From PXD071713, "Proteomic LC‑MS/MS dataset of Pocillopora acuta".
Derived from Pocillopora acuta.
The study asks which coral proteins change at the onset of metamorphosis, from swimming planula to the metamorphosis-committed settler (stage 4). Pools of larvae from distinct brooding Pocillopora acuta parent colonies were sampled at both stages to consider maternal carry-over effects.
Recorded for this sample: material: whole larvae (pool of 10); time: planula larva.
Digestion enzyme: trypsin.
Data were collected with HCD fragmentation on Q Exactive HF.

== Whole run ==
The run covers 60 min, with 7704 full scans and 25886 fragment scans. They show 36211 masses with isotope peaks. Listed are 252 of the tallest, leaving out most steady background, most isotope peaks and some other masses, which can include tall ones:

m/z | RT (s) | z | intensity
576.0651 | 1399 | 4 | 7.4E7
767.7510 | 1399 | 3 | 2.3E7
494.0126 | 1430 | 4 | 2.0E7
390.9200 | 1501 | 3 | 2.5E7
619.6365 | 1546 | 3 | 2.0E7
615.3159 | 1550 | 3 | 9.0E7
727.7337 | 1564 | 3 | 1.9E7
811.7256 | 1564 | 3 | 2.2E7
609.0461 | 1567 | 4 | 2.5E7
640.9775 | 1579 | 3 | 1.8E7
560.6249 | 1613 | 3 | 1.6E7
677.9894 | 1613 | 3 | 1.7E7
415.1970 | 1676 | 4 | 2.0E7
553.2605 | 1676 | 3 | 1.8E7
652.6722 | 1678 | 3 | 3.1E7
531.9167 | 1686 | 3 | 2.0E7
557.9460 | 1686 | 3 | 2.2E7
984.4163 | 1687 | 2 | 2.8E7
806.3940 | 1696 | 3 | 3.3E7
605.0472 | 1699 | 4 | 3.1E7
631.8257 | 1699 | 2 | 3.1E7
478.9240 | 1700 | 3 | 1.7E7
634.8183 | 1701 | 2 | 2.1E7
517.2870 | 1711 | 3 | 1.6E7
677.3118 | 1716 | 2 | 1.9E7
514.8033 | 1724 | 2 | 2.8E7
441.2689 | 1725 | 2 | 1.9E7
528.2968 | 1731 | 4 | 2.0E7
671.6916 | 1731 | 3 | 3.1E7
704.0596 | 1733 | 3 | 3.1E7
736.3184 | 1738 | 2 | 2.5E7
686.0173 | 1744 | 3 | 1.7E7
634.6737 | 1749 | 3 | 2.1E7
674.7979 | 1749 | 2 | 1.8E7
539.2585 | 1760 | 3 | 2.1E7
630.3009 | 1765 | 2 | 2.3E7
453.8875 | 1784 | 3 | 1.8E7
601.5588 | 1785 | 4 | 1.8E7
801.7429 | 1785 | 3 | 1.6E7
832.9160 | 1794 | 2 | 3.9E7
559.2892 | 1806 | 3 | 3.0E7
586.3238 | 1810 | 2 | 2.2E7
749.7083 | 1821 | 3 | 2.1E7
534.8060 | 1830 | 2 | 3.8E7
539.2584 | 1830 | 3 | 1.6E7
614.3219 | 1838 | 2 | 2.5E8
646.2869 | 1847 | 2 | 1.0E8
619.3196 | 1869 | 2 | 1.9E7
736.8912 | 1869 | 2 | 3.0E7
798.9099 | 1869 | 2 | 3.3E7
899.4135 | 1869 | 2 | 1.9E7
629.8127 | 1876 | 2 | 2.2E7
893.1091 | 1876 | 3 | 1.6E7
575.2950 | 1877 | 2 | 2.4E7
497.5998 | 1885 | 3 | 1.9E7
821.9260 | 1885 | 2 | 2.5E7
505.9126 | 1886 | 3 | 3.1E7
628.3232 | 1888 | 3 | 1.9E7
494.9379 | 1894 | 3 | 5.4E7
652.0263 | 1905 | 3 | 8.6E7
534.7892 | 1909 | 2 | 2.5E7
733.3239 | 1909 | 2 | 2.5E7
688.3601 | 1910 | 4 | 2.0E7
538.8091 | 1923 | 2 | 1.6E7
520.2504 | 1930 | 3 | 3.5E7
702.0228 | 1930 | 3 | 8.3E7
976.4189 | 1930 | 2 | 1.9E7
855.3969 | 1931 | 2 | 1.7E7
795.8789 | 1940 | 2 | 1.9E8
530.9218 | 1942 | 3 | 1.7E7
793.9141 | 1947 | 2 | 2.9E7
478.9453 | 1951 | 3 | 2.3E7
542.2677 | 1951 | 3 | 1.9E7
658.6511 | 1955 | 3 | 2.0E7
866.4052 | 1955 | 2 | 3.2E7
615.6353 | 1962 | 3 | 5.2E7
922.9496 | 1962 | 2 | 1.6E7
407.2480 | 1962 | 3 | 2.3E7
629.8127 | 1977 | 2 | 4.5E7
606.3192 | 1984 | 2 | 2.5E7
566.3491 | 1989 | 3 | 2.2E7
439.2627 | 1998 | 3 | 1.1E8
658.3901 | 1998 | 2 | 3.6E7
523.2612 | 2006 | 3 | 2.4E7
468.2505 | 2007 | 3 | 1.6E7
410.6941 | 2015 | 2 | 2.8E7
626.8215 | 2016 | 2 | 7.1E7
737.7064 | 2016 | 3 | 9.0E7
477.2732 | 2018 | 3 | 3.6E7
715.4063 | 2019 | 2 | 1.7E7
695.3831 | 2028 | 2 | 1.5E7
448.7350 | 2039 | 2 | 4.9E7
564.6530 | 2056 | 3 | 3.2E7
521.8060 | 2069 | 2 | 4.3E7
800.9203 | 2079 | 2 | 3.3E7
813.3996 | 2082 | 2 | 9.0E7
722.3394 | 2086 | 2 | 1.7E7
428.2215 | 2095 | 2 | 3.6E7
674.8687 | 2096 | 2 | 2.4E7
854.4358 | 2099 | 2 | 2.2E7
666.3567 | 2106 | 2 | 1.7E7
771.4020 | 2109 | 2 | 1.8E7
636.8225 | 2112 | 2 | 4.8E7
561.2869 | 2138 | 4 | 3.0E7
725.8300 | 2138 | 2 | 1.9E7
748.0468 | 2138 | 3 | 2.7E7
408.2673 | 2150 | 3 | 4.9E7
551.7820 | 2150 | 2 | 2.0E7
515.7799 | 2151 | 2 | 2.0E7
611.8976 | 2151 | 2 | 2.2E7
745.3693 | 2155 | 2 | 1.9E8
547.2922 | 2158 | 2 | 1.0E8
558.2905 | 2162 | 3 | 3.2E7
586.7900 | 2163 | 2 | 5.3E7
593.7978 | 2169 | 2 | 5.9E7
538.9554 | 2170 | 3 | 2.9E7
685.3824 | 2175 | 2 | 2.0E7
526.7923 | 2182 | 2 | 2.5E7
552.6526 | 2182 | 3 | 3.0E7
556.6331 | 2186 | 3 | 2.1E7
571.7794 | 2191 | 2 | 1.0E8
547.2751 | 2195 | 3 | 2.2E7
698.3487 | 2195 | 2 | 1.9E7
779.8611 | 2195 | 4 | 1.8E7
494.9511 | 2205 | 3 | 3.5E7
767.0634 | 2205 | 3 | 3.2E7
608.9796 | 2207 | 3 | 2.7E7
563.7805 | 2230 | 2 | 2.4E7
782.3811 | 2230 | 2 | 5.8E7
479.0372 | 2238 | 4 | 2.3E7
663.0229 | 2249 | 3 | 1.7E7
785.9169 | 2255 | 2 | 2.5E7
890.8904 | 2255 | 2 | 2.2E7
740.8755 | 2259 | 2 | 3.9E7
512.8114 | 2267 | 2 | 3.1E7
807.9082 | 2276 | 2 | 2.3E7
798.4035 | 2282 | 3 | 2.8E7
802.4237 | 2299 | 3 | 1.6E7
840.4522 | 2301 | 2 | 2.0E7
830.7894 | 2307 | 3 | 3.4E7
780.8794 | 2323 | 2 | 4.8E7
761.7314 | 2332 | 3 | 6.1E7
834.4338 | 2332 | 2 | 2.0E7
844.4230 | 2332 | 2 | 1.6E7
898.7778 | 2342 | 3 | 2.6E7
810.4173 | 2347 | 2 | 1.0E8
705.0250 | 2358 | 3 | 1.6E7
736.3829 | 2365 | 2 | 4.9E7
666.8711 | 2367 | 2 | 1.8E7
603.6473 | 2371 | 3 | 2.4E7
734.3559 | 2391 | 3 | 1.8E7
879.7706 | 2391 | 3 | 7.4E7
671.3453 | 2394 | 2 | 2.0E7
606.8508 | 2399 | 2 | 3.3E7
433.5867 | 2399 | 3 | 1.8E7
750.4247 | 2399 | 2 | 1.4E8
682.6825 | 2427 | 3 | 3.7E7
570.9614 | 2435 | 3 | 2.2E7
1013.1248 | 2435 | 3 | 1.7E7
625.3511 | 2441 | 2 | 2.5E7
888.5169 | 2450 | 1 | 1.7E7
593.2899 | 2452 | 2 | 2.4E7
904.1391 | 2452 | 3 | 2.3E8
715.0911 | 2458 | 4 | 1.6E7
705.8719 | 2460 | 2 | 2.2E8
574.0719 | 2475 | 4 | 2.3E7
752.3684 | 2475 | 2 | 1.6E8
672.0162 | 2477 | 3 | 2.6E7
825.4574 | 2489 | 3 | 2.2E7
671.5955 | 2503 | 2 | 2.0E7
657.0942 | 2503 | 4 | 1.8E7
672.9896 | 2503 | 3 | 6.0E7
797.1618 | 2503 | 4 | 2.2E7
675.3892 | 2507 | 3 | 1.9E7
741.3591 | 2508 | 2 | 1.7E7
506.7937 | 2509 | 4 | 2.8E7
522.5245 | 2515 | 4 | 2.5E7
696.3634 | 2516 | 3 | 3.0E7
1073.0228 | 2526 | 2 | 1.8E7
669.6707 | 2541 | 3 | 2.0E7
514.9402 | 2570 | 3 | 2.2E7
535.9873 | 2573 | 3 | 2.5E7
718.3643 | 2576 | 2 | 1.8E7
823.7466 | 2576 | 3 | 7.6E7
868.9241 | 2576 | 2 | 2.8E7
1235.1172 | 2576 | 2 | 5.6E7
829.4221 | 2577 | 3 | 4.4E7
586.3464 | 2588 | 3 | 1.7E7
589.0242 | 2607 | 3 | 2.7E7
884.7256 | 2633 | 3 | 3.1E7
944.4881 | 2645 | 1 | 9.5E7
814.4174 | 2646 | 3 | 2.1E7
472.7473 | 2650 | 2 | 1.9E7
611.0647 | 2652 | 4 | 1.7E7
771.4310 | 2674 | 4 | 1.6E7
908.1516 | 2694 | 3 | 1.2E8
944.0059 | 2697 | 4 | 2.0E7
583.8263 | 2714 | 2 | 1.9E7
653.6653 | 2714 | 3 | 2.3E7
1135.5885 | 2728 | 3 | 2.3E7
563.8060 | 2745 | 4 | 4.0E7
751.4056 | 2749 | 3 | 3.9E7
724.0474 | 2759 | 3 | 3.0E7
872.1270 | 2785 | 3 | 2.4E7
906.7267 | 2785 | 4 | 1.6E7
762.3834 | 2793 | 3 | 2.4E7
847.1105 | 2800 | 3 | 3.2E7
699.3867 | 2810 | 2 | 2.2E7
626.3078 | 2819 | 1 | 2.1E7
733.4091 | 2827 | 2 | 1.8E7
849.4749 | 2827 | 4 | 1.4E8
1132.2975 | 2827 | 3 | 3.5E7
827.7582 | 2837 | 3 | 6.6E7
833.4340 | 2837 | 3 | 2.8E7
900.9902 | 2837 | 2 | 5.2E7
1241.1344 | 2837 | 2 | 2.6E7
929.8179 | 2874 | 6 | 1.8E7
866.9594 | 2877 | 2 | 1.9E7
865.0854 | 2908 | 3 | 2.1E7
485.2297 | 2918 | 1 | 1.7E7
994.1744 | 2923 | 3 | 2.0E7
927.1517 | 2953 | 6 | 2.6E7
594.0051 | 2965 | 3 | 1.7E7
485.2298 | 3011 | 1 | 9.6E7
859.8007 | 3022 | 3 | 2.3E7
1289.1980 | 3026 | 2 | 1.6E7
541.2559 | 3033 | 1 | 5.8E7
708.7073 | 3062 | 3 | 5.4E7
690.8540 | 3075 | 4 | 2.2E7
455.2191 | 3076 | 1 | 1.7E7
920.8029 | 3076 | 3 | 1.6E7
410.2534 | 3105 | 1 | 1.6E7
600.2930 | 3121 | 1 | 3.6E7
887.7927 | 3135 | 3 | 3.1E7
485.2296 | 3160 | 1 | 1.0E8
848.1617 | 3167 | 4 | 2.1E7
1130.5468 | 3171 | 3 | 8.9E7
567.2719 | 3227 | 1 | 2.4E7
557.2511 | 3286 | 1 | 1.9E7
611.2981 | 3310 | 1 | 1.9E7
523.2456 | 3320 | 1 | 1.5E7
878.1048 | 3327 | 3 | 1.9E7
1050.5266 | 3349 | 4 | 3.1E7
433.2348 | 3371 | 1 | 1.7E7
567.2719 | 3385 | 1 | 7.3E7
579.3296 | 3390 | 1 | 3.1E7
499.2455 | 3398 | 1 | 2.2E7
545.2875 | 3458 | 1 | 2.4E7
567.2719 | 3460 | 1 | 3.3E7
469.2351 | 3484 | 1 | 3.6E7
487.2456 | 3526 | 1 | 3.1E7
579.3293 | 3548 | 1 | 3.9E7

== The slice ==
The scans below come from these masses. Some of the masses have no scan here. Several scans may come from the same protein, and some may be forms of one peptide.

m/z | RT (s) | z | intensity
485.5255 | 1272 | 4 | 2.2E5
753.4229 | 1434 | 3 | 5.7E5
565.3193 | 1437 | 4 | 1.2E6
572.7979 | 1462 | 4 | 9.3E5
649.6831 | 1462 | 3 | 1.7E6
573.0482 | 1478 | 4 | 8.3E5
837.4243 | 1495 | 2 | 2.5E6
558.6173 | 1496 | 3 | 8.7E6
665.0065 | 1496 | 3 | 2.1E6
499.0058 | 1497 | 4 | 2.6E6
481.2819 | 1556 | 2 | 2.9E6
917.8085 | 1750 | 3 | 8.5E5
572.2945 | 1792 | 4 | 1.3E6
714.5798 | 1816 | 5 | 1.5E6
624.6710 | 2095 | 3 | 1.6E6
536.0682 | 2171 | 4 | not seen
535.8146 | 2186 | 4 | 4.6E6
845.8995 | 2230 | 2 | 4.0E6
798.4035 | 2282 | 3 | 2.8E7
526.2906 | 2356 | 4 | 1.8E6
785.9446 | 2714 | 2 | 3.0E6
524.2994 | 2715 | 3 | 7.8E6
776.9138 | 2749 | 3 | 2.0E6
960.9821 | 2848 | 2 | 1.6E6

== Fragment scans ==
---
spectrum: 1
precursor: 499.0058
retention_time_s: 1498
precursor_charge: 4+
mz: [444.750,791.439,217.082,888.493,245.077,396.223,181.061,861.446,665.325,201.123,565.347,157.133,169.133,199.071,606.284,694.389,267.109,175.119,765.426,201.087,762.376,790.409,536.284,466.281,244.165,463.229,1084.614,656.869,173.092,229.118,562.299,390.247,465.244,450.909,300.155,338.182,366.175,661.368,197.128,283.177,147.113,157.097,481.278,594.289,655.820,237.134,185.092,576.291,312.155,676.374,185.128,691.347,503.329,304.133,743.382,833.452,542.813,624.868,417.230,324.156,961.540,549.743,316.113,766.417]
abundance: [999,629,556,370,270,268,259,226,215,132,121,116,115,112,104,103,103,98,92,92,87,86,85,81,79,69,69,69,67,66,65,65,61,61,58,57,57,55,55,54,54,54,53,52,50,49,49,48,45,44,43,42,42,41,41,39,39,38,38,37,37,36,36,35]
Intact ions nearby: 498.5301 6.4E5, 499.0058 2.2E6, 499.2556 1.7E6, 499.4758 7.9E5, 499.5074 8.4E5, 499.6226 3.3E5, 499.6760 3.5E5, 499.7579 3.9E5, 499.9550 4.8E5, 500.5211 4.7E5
Assignments: 175.12 = y1 +R | 338.18 = y2 +Y | 466.28 = y3 +K | 565.35 = y4 +V | 283.18 = y4²⁺ | 694.39 = y5 +E | 791.44 = y6 +P | 396.22 = y6²⁺ | 888.49 = y7 +P | 444.75 = y7²⁺ | 1084.61 = y9 +PV | 542.81 = y9²⁺ | 450.91 = y11³⁺ +HE | 245.08 = b2 +DE | 316.11 = b3 +A | 676.37 = y5-H2O | 766.42 = y13-NH3²⁺ | 217.08 = a2 | 169.13 = internal PV-CO | 173.09 = internal EA-CO | 197.13 = internal PV | 201.09 = internal EA | 201.12 = internal EV-CO | 229.12 = internal EV | 237.13 = internal VH | 267.11 = internal HE | 300.16 = internal AEV | 324.16 = internal PPE | 366.18 = internal VHE | 463.23 = internal VHEP | 465.24 = internal EVVH
Best hit: DEAEVVHEPVPPEVKYR
Match confidence: 99%
Other contenders: none

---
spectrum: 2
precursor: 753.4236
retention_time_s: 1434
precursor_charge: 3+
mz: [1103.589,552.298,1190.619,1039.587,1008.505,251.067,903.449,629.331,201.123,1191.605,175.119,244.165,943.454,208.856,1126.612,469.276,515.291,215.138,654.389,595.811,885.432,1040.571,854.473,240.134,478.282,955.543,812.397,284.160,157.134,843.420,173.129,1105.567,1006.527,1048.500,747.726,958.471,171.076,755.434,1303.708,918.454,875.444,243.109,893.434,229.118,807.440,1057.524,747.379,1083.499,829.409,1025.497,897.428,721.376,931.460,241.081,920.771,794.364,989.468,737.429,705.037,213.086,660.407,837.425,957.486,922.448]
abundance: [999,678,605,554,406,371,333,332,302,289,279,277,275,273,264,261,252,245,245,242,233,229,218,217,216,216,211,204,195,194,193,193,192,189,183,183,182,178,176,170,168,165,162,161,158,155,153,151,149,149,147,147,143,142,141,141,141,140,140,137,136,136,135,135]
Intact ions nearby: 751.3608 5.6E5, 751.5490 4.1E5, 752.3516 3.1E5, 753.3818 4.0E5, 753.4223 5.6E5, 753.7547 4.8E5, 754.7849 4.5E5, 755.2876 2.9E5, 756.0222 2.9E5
Assignments: 660.41 = y6 | 807.44 = y7 +M(ox) | 1006.53 = y9 +AQ | 1103.59 = y10 +P | 552.30 = y10²⁺ | 1190.62 = y11 +S | 595.81 = y11²⁺ | 1303.71 = y12 +L | 654.39 = b7 | 755.43 = b8 +T | 955.54 = b10 +VT | 478.28 = b10²⁺ | 918.45 = y8-NH3 | 1039.59 = y10-CH4SO | 737.43 = b8-H2O | 469.28 = b10-H2O²⁺ | 157.13 = a2 | 243.11 = internal NAG
Best hit: ALKNAGVTVTLSPAQM(ox)GNTLKK
Match confidence: 90%
Other contenders: none

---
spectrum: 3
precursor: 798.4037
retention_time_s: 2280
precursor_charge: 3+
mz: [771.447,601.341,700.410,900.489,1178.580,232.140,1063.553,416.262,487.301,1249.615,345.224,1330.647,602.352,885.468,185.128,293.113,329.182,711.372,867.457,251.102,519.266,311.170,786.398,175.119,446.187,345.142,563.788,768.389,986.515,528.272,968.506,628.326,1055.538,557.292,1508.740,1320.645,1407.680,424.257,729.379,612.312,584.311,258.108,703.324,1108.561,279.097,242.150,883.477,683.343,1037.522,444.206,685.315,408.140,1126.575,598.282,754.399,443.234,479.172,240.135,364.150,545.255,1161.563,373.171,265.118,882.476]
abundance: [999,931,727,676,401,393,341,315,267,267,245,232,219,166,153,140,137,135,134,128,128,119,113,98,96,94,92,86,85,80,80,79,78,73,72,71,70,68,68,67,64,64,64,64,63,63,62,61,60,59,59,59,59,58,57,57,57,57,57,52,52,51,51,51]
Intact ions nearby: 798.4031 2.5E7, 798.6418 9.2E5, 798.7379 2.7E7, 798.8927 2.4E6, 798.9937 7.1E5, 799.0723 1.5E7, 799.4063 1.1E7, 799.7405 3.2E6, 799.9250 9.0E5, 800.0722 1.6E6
Assignments: no assignments
Best hit: not identified

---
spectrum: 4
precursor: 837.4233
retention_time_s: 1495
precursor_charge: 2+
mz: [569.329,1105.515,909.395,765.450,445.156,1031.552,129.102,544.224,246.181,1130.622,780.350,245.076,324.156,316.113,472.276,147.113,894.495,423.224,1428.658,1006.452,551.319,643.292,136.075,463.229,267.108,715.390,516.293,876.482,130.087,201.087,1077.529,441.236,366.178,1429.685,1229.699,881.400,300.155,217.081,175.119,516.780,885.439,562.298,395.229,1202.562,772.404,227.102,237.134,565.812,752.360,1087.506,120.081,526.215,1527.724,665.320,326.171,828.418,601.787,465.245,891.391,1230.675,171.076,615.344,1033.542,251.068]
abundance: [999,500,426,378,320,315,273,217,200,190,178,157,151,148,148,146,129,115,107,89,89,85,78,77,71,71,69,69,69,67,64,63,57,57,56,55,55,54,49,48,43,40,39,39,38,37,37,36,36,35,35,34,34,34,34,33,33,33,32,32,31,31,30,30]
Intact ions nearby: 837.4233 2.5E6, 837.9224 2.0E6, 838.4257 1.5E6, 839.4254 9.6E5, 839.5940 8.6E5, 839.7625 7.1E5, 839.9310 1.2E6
Compared with scan 1, this peptide measures about 319.16 Da lighter. The peaks in common include scan 1's b2 and b3. Shifted by that mass: scan 1's y4 to 246.18 (y2 here), y6 to 472.28 (y4 here), y7 to 569.33 (y5 here), y9 to 765.45 (y7 here).
Assignments: 147.11 = y1 +K | 246.18 = y2 +V | 472.28 = y4 +PE | 569.33 = y5 +P | 765.45 = y7 +PV | 894.50 = y8 +E | 1031.55 = y9 +H | 1130.62 = y10 +V | 565.81 = y10²⁺ | 1229.70 = y11 +V | 615.34 = y11²⁺ | 715.39 = y13²⁺ +AE | 245.08 = b2 +DE | 316.11 = b3 +A | 445.16 = b4 +E | 544.22 = b5 +V | 643.29 = b6 +V | 780.35 = b7 +H | 909.40 = b8 +E | 1006.45 = b9 +P | 1105.52 = b10 +V | 1202.56 = b11 +P | 601.79 = b11²⁺ | 1428.66 = b13 +PE | 1527.72 = b14 +V | 129.10 = y1-H2O | 130.09 = y1-NH3 | 551.32 = y5-H2O | 876.48 = y8-H2O | 526.22 = b5-H2O | 891.39 = b8-H2O | 1087.51 = b10-H2O | 217.08 = a2 | 752.36 = a7 | 881.40 = a8 | 828.42 = p-H2O²⁺ | 201.09 = internal EA | 227.10 = internal EP | 237.13 = internal VH | 267.11 = internal HE | 300.16 = internal AEV | 324.16 = internal PPE | 326.17 = internal EPV | 366.18 = internal VHE | 423.22 = internal EPVP | 463.23 = internal VHEP | 465.25 = internal EVVH
Best hit: DEAEVVHEPVPPEVK
Match confidence: 99%
Other contenders: none

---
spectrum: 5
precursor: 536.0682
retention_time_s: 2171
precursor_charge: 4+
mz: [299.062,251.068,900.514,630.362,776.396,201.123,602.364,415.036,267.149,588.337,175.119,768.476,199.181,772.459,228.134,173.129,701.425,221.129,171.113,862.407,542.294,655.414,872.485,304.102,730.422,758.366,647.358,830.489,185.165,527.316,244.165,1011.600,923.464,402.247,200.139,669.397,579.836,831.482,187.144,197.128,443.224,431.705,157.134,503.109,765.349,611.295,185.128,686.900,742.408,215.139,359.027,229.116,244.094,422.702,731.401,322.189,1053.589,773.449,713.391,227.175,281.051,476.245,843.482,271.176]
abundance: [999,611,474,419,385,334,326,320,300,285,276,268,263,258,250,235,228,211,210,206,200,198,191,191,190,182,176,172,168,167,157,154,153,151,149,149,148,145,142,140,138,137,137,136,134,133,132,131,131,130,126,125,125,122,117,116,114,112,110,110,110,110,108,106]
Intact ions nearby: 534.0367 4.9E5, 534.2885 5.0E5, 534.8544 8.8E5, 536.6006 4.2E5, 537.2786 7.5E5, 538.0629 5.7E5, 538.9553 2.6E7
Assignments: 244.17 = y2 +PK | 655.41 = y6 | 1011.60 = y9 +DQL | 579.84 = y10²⁺ +F | 630.36 = y11²⁺ +T | 686.90 = y12²⁺ +I | 227.18 = b2 +IL | 669.40 = b7 | 768.48 = b8 +V | 199.18 = a2
Best hit: ILKAGGEVITFDQLALRAPK at M+1
Match confidence: 90%
Other contenders: none

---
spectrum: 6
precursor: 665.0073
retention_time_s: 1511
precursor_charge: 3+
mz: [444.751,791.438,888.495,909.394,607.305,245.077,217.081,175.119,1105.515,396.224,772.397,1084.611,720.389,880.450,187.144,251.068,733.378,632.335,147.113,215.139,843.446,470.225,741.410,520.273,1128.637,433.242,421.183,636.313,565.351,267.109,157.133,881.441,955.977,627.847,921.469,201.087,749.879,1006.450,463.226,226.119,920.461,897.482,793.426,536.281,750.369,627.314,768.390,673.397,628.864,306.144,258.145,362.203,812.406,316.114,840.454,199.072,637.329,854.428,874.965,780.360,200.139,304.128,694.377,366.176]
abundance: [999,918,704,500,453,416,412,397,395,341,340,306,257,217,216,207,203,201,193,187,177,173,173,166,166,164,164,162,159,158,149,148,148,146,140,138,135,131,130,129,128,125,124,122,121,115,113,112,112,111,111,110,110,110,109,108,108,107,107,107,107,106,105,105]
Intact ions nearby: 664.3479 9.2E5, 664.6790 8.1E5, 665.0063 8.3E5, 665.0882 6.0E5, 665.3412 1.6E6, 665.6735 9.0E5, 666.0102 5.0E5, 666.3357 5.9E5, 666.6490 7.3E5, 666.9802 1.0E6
The same neutral mass as scan 1, at another charge and at about the same time. Recurring here: that scan's y1, y4, y5, y6, y6²⁺, y7, y7²⁺ and y9.
Assignments: 175.12 = y1 +R | 565.35 = y4 +VKY | 694.38 = y5 +E | 791.44 = y6 +P | 396.22 = y6²⁺ | 888.50 = y7 +P | 444.75 = y7²⁺ | 1084.61 = y9 +PV | 874.97 = y15²⁺ | 245.08 = b2 +DE | 316.11 = b3 +A | 780.36 = b7 | 909.39 = b8 +E | 1006.45 = b9 +P | 1105.52 = b10 +V | 217.08 = a2 | 201.09 = internal EA | 267.11 = internal HE | 366.18 = internal VHE | 463.23 = internal VHEP | 520.27 = internal EVKY
Best hit: DEAEVVHEPVPPEVKYR
Match confidence: 99%
Other contenders: none

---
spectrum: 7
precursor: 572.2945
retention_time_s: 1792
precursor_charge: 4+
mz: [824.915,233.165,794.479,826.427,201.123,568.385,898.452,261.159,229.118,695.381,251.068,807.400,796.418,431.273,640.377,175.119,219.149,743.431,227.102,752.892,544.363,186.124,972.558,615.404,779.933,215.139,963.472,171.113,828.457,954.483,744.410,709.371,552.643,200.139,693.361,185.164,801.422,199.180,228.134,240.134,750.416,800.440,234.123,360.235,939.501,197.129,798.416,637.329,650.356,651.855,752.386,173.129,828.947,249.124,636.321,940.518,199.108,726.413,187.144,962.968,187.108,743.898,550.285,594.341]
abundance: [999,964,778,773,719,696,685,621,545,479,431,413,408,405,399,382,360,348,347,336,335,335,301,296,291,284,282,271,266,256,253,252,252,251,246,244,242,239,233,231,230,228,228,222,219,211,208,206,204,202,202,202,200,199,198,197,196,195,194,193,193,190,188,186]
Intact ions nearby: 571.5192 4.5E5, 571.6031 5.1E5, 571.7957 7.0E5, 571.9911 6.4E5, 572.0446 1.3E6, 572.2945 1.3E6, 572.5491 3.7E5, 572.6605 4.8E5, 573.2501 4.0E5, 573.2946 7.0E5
Assignments: 431.27 = y4 | 544.36 = y5 +L | 615.40 = y6 +A | 972.56 = y10 | 594.34 = y12²⁺ +SK | 651.86 = y13²⁺ +D | 709.37 = y14²⁺ +D | 752.89 = y15²⁺ +S | 796.42 = y16²⁺ +S | 824.92 = y17²⁺ +G | 550.29 = y17³⁺ | 898.45 = y18²⁺ +F | 261.16 = b2 +IF | 360.24 = b3 +V | 693.36 = b6 +EFG | 962.97 = b19²⁺ | 726.41 = y7-NH3 | 743.90 = y15-H2O²⁺ | 233.17 = a2 | 963.47 = b19²⁺ M+1
Best hit: IFVEFGSSDDSKSAAQALAGRK at M+2
Match confidence: 99%
Other contenders: none

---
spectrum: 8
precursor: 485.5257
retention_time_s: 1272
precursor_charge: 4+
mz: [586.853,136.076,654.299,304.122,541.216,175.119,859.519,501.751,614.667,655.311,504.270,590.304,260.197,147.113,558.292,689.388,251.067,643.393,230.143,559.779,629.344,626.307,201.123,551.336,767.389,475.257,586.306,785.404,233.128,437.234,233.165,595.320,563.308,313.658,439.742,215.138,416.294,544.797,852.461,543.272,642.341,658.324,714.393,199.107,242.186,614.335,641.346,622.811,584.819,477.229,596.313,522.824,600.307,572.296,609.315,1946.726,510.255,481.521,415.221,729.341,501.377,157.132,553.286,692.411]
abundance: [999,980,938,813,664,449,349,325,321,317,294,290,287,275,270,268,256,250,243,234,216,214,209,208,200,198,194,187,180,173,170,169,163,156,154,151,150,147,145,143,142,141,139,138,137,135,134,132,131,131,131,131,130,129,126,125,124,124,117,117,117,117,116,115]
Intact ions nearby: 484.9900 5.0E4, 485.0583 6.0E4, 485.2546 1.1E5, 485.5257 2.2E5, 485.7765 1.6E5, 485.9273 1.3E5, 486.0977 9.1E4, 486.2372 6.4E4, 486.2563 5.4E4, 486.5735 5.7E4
Assignments: 147.11 = y1 +K | 260.20 = y2 +I | 501.38 = y4 +LK | 859.52 = y8 | 522.82 = y10²⁺ +GK | 551.34 = y11²⁺ +G | 586.85 = y12²⁺ +A | 643.39 = y13²⁺ +I | 541.22 = b6 | 654.30 = b7 +I | 767.39 = b8 +I | 437.23 = b15³⁺ | 242.19 = y2-H2O | 590.30 = b7-CH4SO | 626.31 = a7 | 415.22 = internal TAEL
Best hit: M(ox)GHAGAIIAGGKGTAELKIK
Match confidence: 99%
Other contenders: none

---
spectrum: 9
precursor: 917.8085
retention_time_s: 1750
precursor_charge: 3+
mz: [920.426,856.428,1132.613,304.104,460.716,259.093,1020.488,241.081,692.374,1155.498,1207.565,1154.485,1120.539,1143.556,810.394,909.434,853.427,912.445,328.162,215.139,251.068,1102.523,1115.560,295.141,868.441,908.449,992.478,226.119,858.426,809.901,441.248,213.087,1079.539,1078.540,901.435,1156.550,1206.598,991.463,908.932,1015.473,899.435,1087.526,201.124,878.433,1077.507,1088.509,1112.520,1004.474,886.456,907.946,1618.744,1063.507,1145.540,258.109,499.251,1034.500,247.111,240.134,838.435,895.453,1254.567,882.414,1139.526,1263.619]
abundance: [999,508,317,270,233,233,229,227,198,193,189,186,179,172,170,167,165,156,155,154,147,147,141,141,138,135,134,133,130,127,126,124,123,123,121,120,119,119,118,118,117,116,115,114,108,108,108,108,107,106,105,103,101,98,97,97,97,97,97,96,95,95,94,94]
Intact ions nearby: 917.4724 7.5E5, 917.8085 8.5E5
Assignments: 920.43 = y8 | 460.72 = y8²⁺ | 1120.54 = y10 +SL | 1207.57 = y11 +S | 809.90 = y16²⁺ | 907.95 = y18²⁺ +PV | 328.16 = b4 | 441.25 = b5 +I | 1132.61 = b13 | 856.43 = y8-CH4SO | 1102.52 = y10-H2O | 899.44 = y18-NH3²⁺ | 499.25 = internal PGGTVS | 908.45 = y18²⁺ M+1
Best hit: AAGQIPVNAGGPVPGGTVSSLPQGSQM(ox)TR at M+1
Match confidence: 85%
Other contenders: none

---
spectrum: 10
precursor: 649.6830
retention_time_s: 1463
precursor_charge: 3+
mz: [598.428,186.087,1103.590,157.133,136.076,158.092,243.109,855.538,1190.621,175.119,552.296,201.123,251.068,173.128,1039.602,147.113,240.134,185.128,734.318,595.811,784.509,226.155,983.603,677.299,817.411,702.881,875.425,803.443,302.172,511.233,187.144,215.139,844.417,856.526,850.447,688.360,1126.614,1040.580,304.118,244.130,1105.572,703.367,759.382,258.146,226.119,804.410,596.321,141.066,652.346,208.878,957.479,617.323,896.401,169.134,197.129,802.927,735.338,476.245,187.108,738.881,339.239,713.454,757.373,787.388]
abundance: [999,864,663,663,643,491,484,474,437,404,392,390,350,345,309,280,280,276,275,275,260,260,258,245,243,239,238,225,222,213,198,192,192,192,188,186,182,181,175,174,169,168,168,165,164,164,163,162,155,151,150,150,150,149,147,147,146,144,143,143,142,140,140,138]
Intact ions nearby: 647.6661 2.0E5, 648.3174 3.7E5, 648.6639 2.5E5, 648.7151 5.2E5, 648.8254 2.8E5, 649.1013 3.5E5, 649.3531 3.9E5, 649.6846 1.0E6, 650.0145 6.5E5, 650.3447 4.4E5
Assignments: 147.11 = y1 +K | 1103.59 = y10 | 552.30 = y10²⁺ | 1190.62 = y11 +S | 595.81 = y11²⁺ | 702.88 = y13²⁺ +TL | 802.93 = y15²⁺ +TV | 186.09 = b2 +NA | 243.11 = b3 +G | 1126.61 = y11-CH4SO | 158.09 = a2 | 240.13 = internal GVT-H2O | 258.15 = internal GVT | 302.17 = internal TVT
Best hit: NAGVTVTLSPAQM(ox)GNTLKK at M+1
Match confidence: 90%
Other contenders: none

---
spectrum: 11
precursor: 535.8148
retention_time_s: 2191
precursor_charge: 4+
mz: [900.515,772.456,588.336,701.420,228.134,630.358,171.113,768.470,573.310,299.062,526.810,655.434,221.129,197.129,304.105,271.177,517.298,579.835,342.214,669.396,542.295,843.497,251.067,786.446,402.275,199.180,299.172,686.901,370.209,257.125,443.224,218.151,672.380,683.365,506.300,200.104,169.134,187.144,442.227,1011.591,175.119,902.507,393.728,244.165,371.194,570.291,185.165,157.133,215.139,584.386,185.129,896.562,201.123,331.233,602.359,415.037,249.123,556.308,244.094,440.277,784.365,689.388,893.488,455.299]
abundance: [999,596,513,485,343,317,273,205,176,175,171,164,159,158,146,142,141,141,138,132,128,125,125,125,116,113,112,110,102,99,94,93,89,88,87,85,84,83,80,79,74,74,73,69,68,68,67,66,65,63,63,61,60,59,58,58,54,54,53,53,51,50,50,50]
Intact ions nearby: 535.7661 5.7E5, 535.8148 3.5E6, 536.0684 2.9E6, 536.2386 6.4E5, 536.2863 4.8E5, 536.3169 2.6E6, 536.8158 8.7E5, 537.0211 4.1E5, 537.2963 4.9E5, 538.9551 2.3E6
Assignments: 244.17 = y2 +PK | 584.39 = y5 +LRA | 896.56 = y8 +QLA | 1011.59 = y9 +D | 506.30 = y9²⁺ | 579.84 = y10²⁺ +F | 630.36 = y11²⁺ +T | 686.90 = y12²⁺ +I | 893.49 = y17²⁺ | 669.40 = b7 | 768.47 = b8 +V | 440.28 = y8-NH3²⁺ | 169.13 = b3-H2O²⁺ | 199.18 = a2
Best hit: ILKAGGEVITFDQLALRAPK
Match confidence: 90%
Other contenders: none

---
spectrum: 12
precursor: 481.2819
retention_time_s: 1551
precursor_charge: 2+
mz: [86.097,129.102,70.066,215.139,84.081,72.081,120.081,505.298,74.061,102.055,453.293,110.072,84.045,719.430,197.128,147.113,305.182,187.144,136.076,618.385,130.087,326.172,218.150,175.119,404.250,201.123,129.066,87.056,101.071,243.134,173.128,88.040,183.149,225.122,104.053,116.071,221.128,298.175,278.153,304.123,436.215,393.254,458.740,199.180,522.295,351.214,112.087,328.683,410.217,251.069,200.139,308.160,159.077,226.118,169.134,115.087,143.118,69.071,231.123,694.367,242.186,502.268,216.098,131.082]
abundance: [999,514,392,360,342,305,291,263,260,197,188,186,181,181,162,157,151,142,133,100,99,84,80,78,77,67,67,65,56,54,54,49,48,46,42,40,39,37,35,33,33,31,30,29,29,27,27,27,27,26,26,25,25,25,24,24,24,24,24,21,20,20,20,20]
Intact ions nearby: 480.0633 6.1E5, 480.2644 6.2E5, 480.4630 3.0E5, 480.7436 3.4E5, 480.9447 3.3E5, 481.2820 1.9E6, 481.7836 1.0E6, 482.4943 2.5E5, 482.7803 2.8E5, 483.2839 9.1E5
Assignments: 147.11 = y1 +K | 218.15 = y2 +A | 305.18 = y3 +S | 404.25 = y4 +V | 505.30 = y5 +T | 618.39 = y6 +L | 719.43 = y7 +T | 243.13 = b2 +EI | 129.10 = y1-H2O | 130.09 = y1-NH3 | 200.14 = y2-H2O | 201.12 = y2-NH3 | 351.21 = y7-H2O²⁺ | 225.12 = b2-H2O | 326.17 = b3-H2O | 102.06 = a1 | 215.14 = a2 | 131.08 = internal SA-CO | 159.08 = internal SA | 72.08 = V immonium | 74.06 = T immonium | 84.05 = E-H2O immonium | 84.08 = K-NH3 immonium | 86.10 = L/I immonium
Best hit: EITLTVSAK
Match confidence: 99%
Other contenders: none

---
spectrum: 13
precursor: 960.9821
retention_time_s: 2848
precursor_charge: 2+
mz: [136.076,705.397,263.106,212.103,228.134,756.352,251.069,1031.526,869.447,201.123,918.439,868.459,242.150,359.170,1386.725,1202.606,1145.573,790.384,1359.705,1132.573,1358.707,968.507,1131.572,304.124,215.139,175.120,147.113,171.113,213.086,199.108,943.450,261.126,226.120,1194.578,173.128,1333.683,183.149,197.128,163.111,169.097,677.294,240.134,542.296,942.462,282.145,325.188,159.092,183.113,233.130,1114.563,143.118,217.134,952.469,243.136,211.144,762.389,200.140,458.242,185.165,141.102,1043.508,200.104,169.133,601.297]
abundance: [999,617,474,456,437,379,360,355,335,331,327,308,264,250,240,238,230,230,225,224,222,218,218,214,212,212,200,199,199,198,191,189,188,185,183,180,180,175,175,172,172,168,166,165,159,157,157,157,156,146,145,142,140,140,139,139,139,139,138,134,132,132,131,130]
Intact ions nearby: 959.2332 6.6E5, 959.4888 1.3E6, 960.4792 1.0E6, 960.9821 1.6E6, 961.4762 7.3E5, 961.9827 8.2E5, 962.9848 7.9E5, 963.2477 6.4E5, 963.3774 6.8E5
Assignments: 147.11 = y1 +K | 756.35 = y7 | 869.45 = y8 +L | 968.51 = y9 +V | 1131.57 = y10 +Y | 1202.61 = y11 +A | 1358.71 = y13 +GV | 952.47 = b8 | 1114.56 = y10-NH3 | 201.12 = a2 | 228.13 = internal GVA | 136.08 = Y immonium | 159.09 = W immonium | 1132.57 = y10 M+1 | 1359.71 = y13 M+1
Best hit: LN(deam)FWGVAYVLPDDANPK at M+1
Match confidence: 55%
Other contenders: LNFWGVAYVLPDDANPK at M+2, probability 35%
Deamidation and a 13C precursor both add about 1 Da.

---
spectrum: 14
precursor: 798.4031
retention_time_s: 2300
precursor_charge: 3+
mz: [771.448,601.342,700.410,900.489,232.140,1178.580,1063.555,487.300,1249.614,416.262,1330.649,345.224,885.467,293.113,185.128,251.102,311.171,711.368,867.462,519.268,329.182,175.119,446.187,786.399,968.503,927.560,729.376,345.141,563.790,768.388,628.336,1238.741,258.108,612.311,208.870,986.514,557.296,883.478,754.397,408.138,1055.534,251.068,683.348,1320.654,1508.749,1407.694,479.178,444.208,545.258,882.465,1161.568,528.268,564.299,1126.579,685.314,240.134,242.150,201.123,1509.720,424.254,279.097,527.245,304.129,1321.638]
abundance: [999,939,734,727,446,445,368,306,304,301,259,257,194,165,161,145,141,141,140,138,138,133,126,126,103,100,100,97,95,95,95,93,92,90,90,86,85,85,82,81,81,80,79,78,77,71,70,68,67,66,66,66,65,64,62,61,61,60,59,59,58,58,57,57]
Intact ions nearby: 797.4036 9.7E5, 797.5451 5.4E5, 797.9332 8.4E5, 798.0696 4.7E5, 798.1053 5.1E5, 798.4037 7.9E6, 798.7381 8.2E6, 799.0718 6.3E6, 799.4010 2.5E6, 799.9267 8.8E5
Assignments: no assignments
Best hit: no confident match

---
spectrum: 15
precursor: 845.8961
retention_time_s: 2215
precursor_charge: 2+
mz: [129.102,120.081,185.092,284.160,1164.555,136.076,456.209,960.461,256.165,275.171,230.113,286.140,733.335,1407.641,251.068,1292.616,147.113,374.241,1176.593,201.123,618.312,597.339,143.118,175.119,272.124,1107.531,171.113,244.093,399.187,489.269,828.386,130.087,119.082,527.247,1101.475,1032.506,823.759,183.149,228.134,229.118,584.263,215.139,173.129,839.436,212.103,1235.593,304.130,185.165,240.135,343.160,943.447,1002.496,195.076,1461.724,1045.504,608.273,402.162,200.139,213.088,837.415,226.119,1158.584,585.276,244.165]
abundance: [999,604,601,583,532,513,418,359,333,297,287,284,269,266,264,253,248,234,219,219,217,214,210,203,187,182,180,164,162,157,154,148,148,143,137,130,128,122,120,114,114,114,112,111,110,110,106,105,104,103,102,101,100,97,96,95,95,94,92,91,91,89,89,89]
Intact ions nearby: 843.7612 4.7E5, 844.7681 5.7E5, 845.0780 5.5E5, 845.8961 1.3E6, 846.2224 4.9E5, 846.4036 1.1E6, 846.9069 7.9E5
Assignments: 147.11 = y1 +K | 275.17 = y3 +GA | 374.24 = y4 +V | 489.27 = y5 +D | 618.31 = y6 +E | 733.34 = y7 +D | 960.46 = y9 +NL | 1107.53 = y10 +F | 1164.56 = y11 +G | 1235.59 = y12 +A | 1292.62 = y13 +G | 1407.64 = y14 +D | 185.09 = b2 +(ac)-AA | 284.16 = b3 +V | 399.19 = b4 +D | 456.21 = b5 +G | 527.25 = b6 +A | 584.26 = b7 +G | 129.10 = y1-H2O | 130.09 = y1-NH3 | 200.14 = y2-H2O | 201.12 = y2-NH3 | 943.45 = y9-NH3 | 256.17 = a3 | 143.12 = internal AV-CO | 171.11 = internal AV | 228.13 = internal NL | 229.12 = internal LD | 244.09 = internal DGA | 272.12 = internal VDG | 286.14 = internal AVD | 343.16 = internal NLD | 120.08 = F immonium
Best hit: (ac)-AAVDGAGFNLDEDVGAK
Match confidence: 99%
Other contenders: none

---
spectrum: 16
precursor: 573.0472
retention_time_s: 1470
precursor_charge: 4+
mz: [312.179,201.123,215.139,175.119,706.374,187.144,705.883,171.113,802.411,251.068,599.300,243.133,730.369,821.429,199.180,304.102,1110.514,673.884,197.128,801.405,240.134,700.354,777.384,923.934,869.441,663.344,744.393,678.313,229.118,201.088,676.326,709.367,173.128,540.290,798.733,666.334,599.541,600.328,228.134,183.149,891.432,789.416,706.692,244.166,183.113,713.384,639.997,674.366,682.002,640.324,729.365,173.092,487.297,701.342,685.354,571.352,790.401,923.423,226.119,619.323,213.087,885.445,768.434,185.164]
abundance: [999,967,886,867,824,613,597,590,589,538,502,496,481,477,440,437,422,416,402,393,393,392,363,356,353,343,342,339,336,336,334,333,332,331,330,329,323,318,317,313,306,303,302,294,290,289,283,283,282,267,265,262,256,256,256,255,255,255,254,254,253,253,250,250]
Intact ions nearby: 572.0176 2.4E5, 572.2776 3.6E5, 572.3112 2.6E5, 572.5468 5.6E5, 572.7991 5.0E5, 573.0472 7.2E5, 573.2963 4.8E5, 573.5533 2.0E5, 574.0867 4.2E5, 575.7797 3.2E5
Assignments: 175.12 = y1 +R | 705.88 = y12²⁺ | 821.43 = y14²⁺ +CK | 663.34 = y17³⁺ +AFQ | 171.11 = b2 +VA | 599.30 = y10-NH3²⁺ | 673.88 = y12-CH4SO²⁺
Best hit: VAEAFQCKPVEGM[+15.9949]LSHQLKR at M+2
Match confidence: 75%
Other contenders: none

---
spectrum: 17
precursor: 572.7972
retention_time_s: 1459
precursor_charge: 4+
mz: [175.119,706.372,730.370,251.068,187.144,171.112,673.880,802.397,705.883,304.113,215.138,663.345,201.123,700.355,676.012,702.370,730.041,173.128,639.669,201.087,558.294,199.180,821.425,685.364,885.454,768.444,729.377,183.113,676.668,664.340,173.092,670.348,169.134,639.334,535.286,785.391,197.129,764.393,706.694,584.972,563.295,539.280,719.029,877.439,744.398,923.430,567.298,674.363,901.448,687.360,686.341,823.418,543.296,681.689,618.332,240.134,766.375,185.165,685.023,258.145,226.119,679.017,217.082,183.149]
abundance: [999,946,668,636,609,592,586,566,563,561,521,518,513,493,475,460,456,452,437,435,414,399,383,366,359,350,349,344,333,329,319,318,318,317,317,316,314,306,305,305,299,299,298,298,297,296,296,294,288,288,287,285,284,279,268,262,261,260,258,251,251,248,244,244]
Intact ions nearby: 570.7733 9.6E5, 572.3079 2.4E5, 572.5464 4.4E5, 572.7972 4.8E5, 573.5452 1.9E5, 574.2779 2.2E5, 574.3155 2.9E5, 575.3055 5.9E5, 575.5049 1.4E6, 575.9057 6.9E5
Assignments: 175.12 = y1 +R | 768.44 = y6 | 543.30 = y9²⁺ +GM[+15.9949]L | 705.88 = y12²⁺ +PVE | 821.43 = y14²⁺ +CK | 885.45 = y15²⁺ +Q | 639.67 = y16³⁺ +F | 663.35 = y17³⁺ +A | 706.37 = y18³⁺ +E | 730.04 = y19³⁺ +A | 171.11 = b2 +VA | 877.44 = b8 | 673.88 = y12-CH4SO²⁺ | 730.37 = y19³⁺ M+1
Best hit: VAEAFQCKPVEGM[+15.9949]LSHQLKR at M+1
Match confidence: 90%
Other contenders: none

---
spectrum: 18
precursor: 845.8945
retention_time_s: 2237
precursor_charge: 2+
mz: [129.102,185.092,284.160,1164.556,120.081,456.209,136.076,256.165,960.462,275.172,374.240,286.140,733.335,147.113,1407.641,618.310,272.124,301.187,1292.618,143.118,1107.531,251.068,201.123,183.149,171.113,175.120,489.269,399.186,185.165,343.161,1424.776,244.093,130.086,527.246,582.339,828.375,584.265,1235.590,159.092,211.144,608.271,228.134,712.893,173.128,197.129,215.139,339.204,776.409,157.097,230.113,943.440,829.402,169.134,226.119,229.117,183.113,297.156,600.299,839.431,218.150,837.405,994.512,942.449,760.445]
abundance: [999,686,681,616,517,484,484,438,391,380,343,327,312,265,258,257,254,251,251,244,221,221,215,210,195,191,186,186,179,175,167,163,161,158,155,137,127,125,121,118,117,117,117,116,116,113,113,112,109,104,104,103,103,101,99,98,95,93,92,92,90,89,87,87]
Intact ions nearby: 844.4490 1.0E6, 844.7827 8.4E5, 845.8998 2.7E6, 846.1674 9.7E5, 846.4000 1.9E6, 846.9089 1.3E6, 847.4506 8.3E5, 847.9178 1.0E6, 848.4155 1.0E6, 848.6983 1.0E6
Same precursor as scan 15 and at about the same time. Shared peaks include scan 15's y6, y7, y9, y10, y11, y12, y13 and y14.
Assignments: 147.11 = y1 +K | 218.15 = y2 +A | 275.17 = y3 +G | 374.24 = y4 +V | 489.27 = y5 +D | 618.31 = y6 +E | 733.34 = y7 +D | 960.46 = y9 +NL | 1107.53 = y10 +F | 1164.56 = y11 +G | 1235.59 = y12 +A | 1292.62 = y13 +G | 1407.64 = y14 +D | 185.09 = b2 +(ac)-AA | 284.16 = b3 +V | 399.19 = b4 +D | 456.21 = b5 +G | 527.25 = b6 +A | 584.27 = b7 +G | 129.10 = y1-H2O | 130.09 = y1-NH3 | 201.12 = y2-NH3 | 600.30 = y6-H2O | 829.40 = y8-NH3 | 942.45 = y9-H2O | 943.44 = y9-NH3 | 157.10 = a2 | 256.17 = a3 | 143.12 = internal AV-CO | 171.11 = internal AV | 228.13 = internal NL | 229.12 = internal LD | 244.09 = internal DGA | 272.12 = internal VDG | 286.14 = internal AVD | 343.16 = internal NLD | 120.08 = F immonium
Best hit: (ac)-AAVDGAGFNLDEDVGAK
Match confidence: 90%
Other contenders: none

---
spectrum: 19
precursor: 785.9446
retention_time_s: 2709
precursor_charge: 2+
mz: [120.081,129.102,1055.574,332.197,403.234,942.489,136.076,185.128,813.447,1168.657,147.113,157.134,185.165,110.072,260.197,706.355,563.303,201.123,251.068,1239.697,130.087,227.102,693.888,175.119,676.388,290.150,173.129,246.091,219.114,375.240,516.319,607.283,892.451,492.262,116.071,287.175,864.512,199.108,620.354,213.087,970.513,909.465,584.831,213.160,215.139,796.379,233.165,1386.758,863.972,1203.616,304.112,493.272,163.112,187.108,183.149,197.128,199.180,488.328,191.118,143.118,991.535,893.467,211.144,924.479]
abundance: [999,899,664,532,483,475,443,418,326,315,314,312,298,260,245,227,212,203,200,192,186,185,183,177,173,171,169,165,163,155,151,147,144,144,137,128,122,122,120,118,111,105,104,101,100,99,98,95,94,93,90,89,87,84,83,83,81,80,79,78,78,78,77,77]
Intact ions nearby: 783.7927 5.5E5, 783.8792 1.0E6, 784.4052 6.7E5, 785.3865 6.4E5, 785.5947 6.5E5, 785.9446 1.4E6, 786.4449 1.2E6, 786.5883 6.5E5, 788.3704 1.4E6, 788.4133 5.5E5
Assignments: 147.11 = y1 +K | 260.20 = y2 +L | 563.30 = y5 +SSE | 676.39 = y6 +L | 813.45 = y7 +H | 942.49 = y8 +E | 1055.57 = y9 +I | 1168.66 = y10 +I | 584.83 = y10²⁺ | 1239.70 = y11 +A | 620.35 = y11²⁺ | 1386.76 = y12 +F | 693.89 = y12²⁺ | 185.13 = b2 +LA | 332.20 = b3 +F | 403.23 = b4 +A | 516.32 = b5 +I | 129.10 = y1-H2O | 130.09 = y1-NH3 | 924.48 = y8-H2O | 157.13 = a2 | 375.24 = a4 | 173.13 = internal LS-CO | 191.12 = internal AF-CO | 201.12 = internal LS | 219.11 = internal AF | 290.15 = internal AFA | 304.11 = internal SSE | 110.07 = H immonium | 120.08 = F immonium
Best hit: LAFAIIEHLSSELK
Match confidence: 99%
Other contenders: none

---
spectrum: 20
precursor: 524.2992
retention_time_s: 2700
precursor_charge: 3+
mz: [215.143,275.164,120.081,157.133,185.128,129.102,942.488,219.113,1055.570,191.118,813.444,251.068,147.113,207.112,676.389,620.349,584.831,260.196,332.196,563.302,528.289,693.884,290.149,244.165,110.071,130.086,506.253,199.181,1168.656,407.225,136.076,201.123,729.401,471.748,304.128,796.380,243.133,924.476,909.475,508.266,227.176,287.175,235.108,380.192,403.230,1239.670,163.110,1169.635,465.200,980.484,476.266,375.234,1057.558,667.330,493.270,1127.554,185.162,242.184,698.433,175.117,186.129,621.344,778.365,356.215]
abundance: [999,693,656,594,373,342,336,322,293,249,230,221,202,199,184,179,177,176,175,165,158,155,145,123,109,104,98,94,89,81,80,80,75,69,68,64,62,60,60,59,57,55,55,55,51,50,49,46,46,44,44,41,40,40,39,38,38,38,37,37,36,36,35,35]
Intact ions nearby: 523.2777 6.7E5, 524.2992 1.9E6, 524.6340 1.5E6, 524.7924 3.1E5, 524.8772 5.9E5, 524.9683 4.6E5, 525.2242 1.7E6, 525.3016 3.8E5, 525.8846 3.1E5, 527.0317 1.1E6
The same neutral mass as scan 19, at another charge and at about the same time. The peaks in common include scan 19's y6, y7, y8, y9, y10, y10²⁺, y11²⁺ and y12²⁺.
Assignments: 147.11 = y1 +K | 260.20 = y2 +L | 476.27 = y4 +SE | 563.30 = y5 +S | 676.39 = y6 +L | 813.44 = y7 +H | 407.23 = y7²⁺ | 942.49 = y8 +E | 471.75 = y8²⁺ | 1055.57 = y9 +I | 528.29 = y9²⁺ | 1168.66 = y10 +I | 584.83 = y10²⁺ | 620.35 = y11²⁺ +A | 693.88 = y12²⁺ +F | 729.40 = y13²⁺ +A | 185.13 = b2 +LA | 332.20 = b3 +F | 403.23 = b4 +A | 129.10 = y1-H2O | 130.09 = y1-NH3 | 242.18 = y2-H2O | 924.48 = y8-H2O | 157.13 = a2 | 191.12 = internal AF-CO | 199.18 = internal II-CO | 201.12 = internal LS | 219.11 = internal AF | 227.18 = internal II | 243.13 = internal IE | 290.15 = internal AFA | 356.22 = internal IIE | 380.19 = internal IEH | 110.07 = H immonium | 120.08 = F immonium
Best hit: LAFAIIEHLSSELK
Match confidence: 99%
Other contenders: none

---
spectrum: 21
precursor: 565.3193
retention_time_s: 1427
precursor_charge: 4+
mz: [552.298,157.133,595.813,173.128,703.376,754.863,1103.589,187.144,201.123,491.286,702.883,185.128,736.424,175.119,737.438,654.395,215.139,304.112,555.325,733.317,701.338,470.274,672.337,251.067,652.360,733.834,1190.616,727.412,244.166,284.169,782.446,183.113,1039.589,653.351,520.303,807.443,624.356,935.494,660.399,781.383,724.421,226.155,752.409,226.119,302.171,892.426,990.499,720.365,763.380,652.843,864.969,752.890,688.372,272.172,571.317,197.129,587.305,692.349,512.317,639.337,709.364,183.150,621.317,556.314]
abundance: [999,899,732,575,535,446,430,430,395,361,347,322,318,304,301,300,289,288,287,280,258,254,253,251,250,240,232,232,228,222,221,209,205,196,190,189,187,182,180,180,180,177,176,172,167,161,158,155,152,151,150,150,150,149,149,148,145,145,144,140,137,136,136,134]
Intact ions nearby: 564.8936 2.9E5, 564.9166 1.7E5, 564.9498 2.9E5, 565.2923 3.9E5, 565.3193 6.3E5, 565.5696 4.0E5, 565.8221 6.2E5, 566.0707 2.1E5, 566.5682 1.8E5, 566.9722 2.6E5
The same neutral mass as scan 2, in a different charge state and at about the same time. Shared peaks include scan 2's b7, y6, y7, y10, y10²⁺, y11 and y11²⁺.
Assignments: 660.40 = y6 | 807.44 = y7 +M(ox) | 935.49 = y8 +Q | 1103.59 = y10 +PA | 552.30 = y10²⁺ | 1190.62 = y11 +S | 595.81 = y11²⁺ | 652.36 = y12²⁺ +L | 702.88 = y13²⁺ +T | 752.41 = y14²⁺ +V | 185.13 = b2 +AL | 555.33 = b6 | 654.40 = b7 +V | 1039.59 = y10-CH4SO | 587.31 = y11-NH3²⁺ | 737.44 = b8-H2O | 157.13 = a2 | 302.17 = internal TVT
Best hit: ALKNAGVTVTLSPAQM(ox)GNTLKK
Match confidence: 99%
Other contenders: none

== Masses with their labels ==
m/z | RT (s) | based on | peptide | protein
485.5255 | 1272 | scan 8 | M(ox)GHAGAIIAGGKGTAELKIK | Succinate--CoA ligase [ADP/GDP-forming] subunit alpha, mitochondrial (A0AAU9WRS0)
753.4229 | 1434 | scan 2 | ALKNAGVTVTLSPAQM(ox)GNTLKK | Succinate--CoA ligase [ADP/GDP-forming] subunit alpha, mitochondrial (A0AAU9WRS0)
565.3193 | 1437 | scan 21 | ALKNAGVTVTLSPAQM(ox)GNTLKK | Succinate--CoA ligase [ADP/GDP-forming] subunit alpha, mitochondrial (A0AAU9WRS0)
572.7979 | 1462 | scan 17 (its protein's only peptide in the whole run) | VAEAFQCKPVEGM[+15.9949]LSHQLKR at M+1 | Peptidase M24 domain-containing protein (A0AAU9X2C8) (rests on one peptide)
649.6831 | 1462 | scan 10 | NAGVTVTLSPAQM(ox)GNTLKK at M+1 | Succinate--CoA ligase [ADP/GDP-forming] subunit alpha, mitochondrial (A0AAU9WRS0)
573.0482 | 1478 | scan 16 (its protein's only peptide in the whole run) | VAEAFQCKPVEGM[+15.9949]LSHQLKR at M+2 (uncertain) | Peptidase M24 domain-containing protein (A0AAU9X2C8), if the peptide is right (rests on one peptide)
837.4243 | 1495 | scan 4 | DEAEVVHEPVPPEVK | Uncharacterized protein (A0A3M6V5A1)
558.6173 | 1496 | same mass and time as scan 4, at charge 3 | DEAEVVHEPVPPEVK | Uncharacterized protein (A0A3M6V5A1)
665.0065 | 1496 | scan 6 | DEAEVVHEPVPPEVKYR | Uncharacterized protein (A0A3M6V5A1)
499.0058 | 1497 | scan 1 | DEAEVVHEPVPPEVKYR | Uncharacterized protein (A0A3M6V5A1)
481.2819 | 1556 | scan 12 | EITLTVSAK | Uncharacterized protein (A0A3M6V5A1)
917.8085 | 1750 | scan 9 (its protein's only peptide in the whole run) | AAGQIPVNAGGPVPGGTVSSLPQGSQM(ox)TR at M+1 | Splicing factor U2AF subunit (A0AAU9X7I7) (rests on one peptide)
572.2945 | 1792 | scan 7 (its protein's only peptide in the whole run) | IFVEFGSSDDSKSAAQALAGRK at M+2 | Splicing factor U2AF subunit (A0AAU9X7I7) (rests on one peptide)
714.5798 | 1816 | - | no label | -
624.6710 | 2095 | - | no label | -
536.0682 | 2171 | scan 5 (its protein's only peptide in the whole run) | ILKAGGEVITFDQLALRAPK at M+1 | Large ribosomal subunit protein uL15/eL18 domain-containing protein (A0A3M6T5S7) (rests on one peptide)
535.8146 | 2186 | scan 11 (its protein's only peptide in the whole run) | ILKAGGEVITFDQLALRAPK | Large ribosomal subunit protein uL15/eL18 domain-containing protein (A0A3M6T5S7) (rests on one peptide)
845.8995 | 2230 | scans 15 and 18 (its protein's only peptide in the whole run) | (ac)-AAVDGAGFNLDEDVGAK | Splicing factor U2AF subunit (A0AAU9X7I7) (rests on one peptide)
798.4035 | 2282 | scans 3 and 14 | no label | -
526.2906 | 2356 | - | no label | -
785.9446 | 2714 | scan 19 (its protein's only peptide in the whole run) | LAFAIIEHLSSELK | SGTA homodimerisation domain-containing protein (A0A3M6UZX2) (rests on one peptide)
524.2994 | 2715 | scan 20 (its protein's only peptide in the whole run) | LAFAIIEHLSSELK | SGTA homodimerisation domain-containing protein (A0A3M6UZX2) (rests on one peptide)
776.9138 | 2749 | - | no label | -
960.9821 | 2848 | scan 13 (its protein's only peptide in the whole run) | LN(deam)FWGVAYVLPDDANPK at M+1 (uncertain) | WAP domain-containing protein (A0A3M6UJ29) (rests on one peptide)

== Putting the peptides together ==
- Scans 1, 4, 6 and 12: 3 peptides of Uncharacterized protein (pdam_00020651, A0A3M6V5A1, Pocillopora damicornis). These scans cover residues 76-92 and 135-143 of its 162 residues.
- Scans 2, 8, 10 and 21: 3 peptides of Succinate--CoA ligase [ADP/GDP-forming] subunit alpha, mitochondrial (PMEA_00009878, A0AAU9WRS0, Pocillopora meandrina). These scans cover residues 277-318 of its 346 residues.
- Scans 7, 9, 15 and 18: 3 peptides of Splicing factor U2AF subunit (PMEA_00018294, A0AAU9X7I7, Pocillopora meandrina). These scans cover residues 2-18, 115-143 and 426-447 of its 469 residues.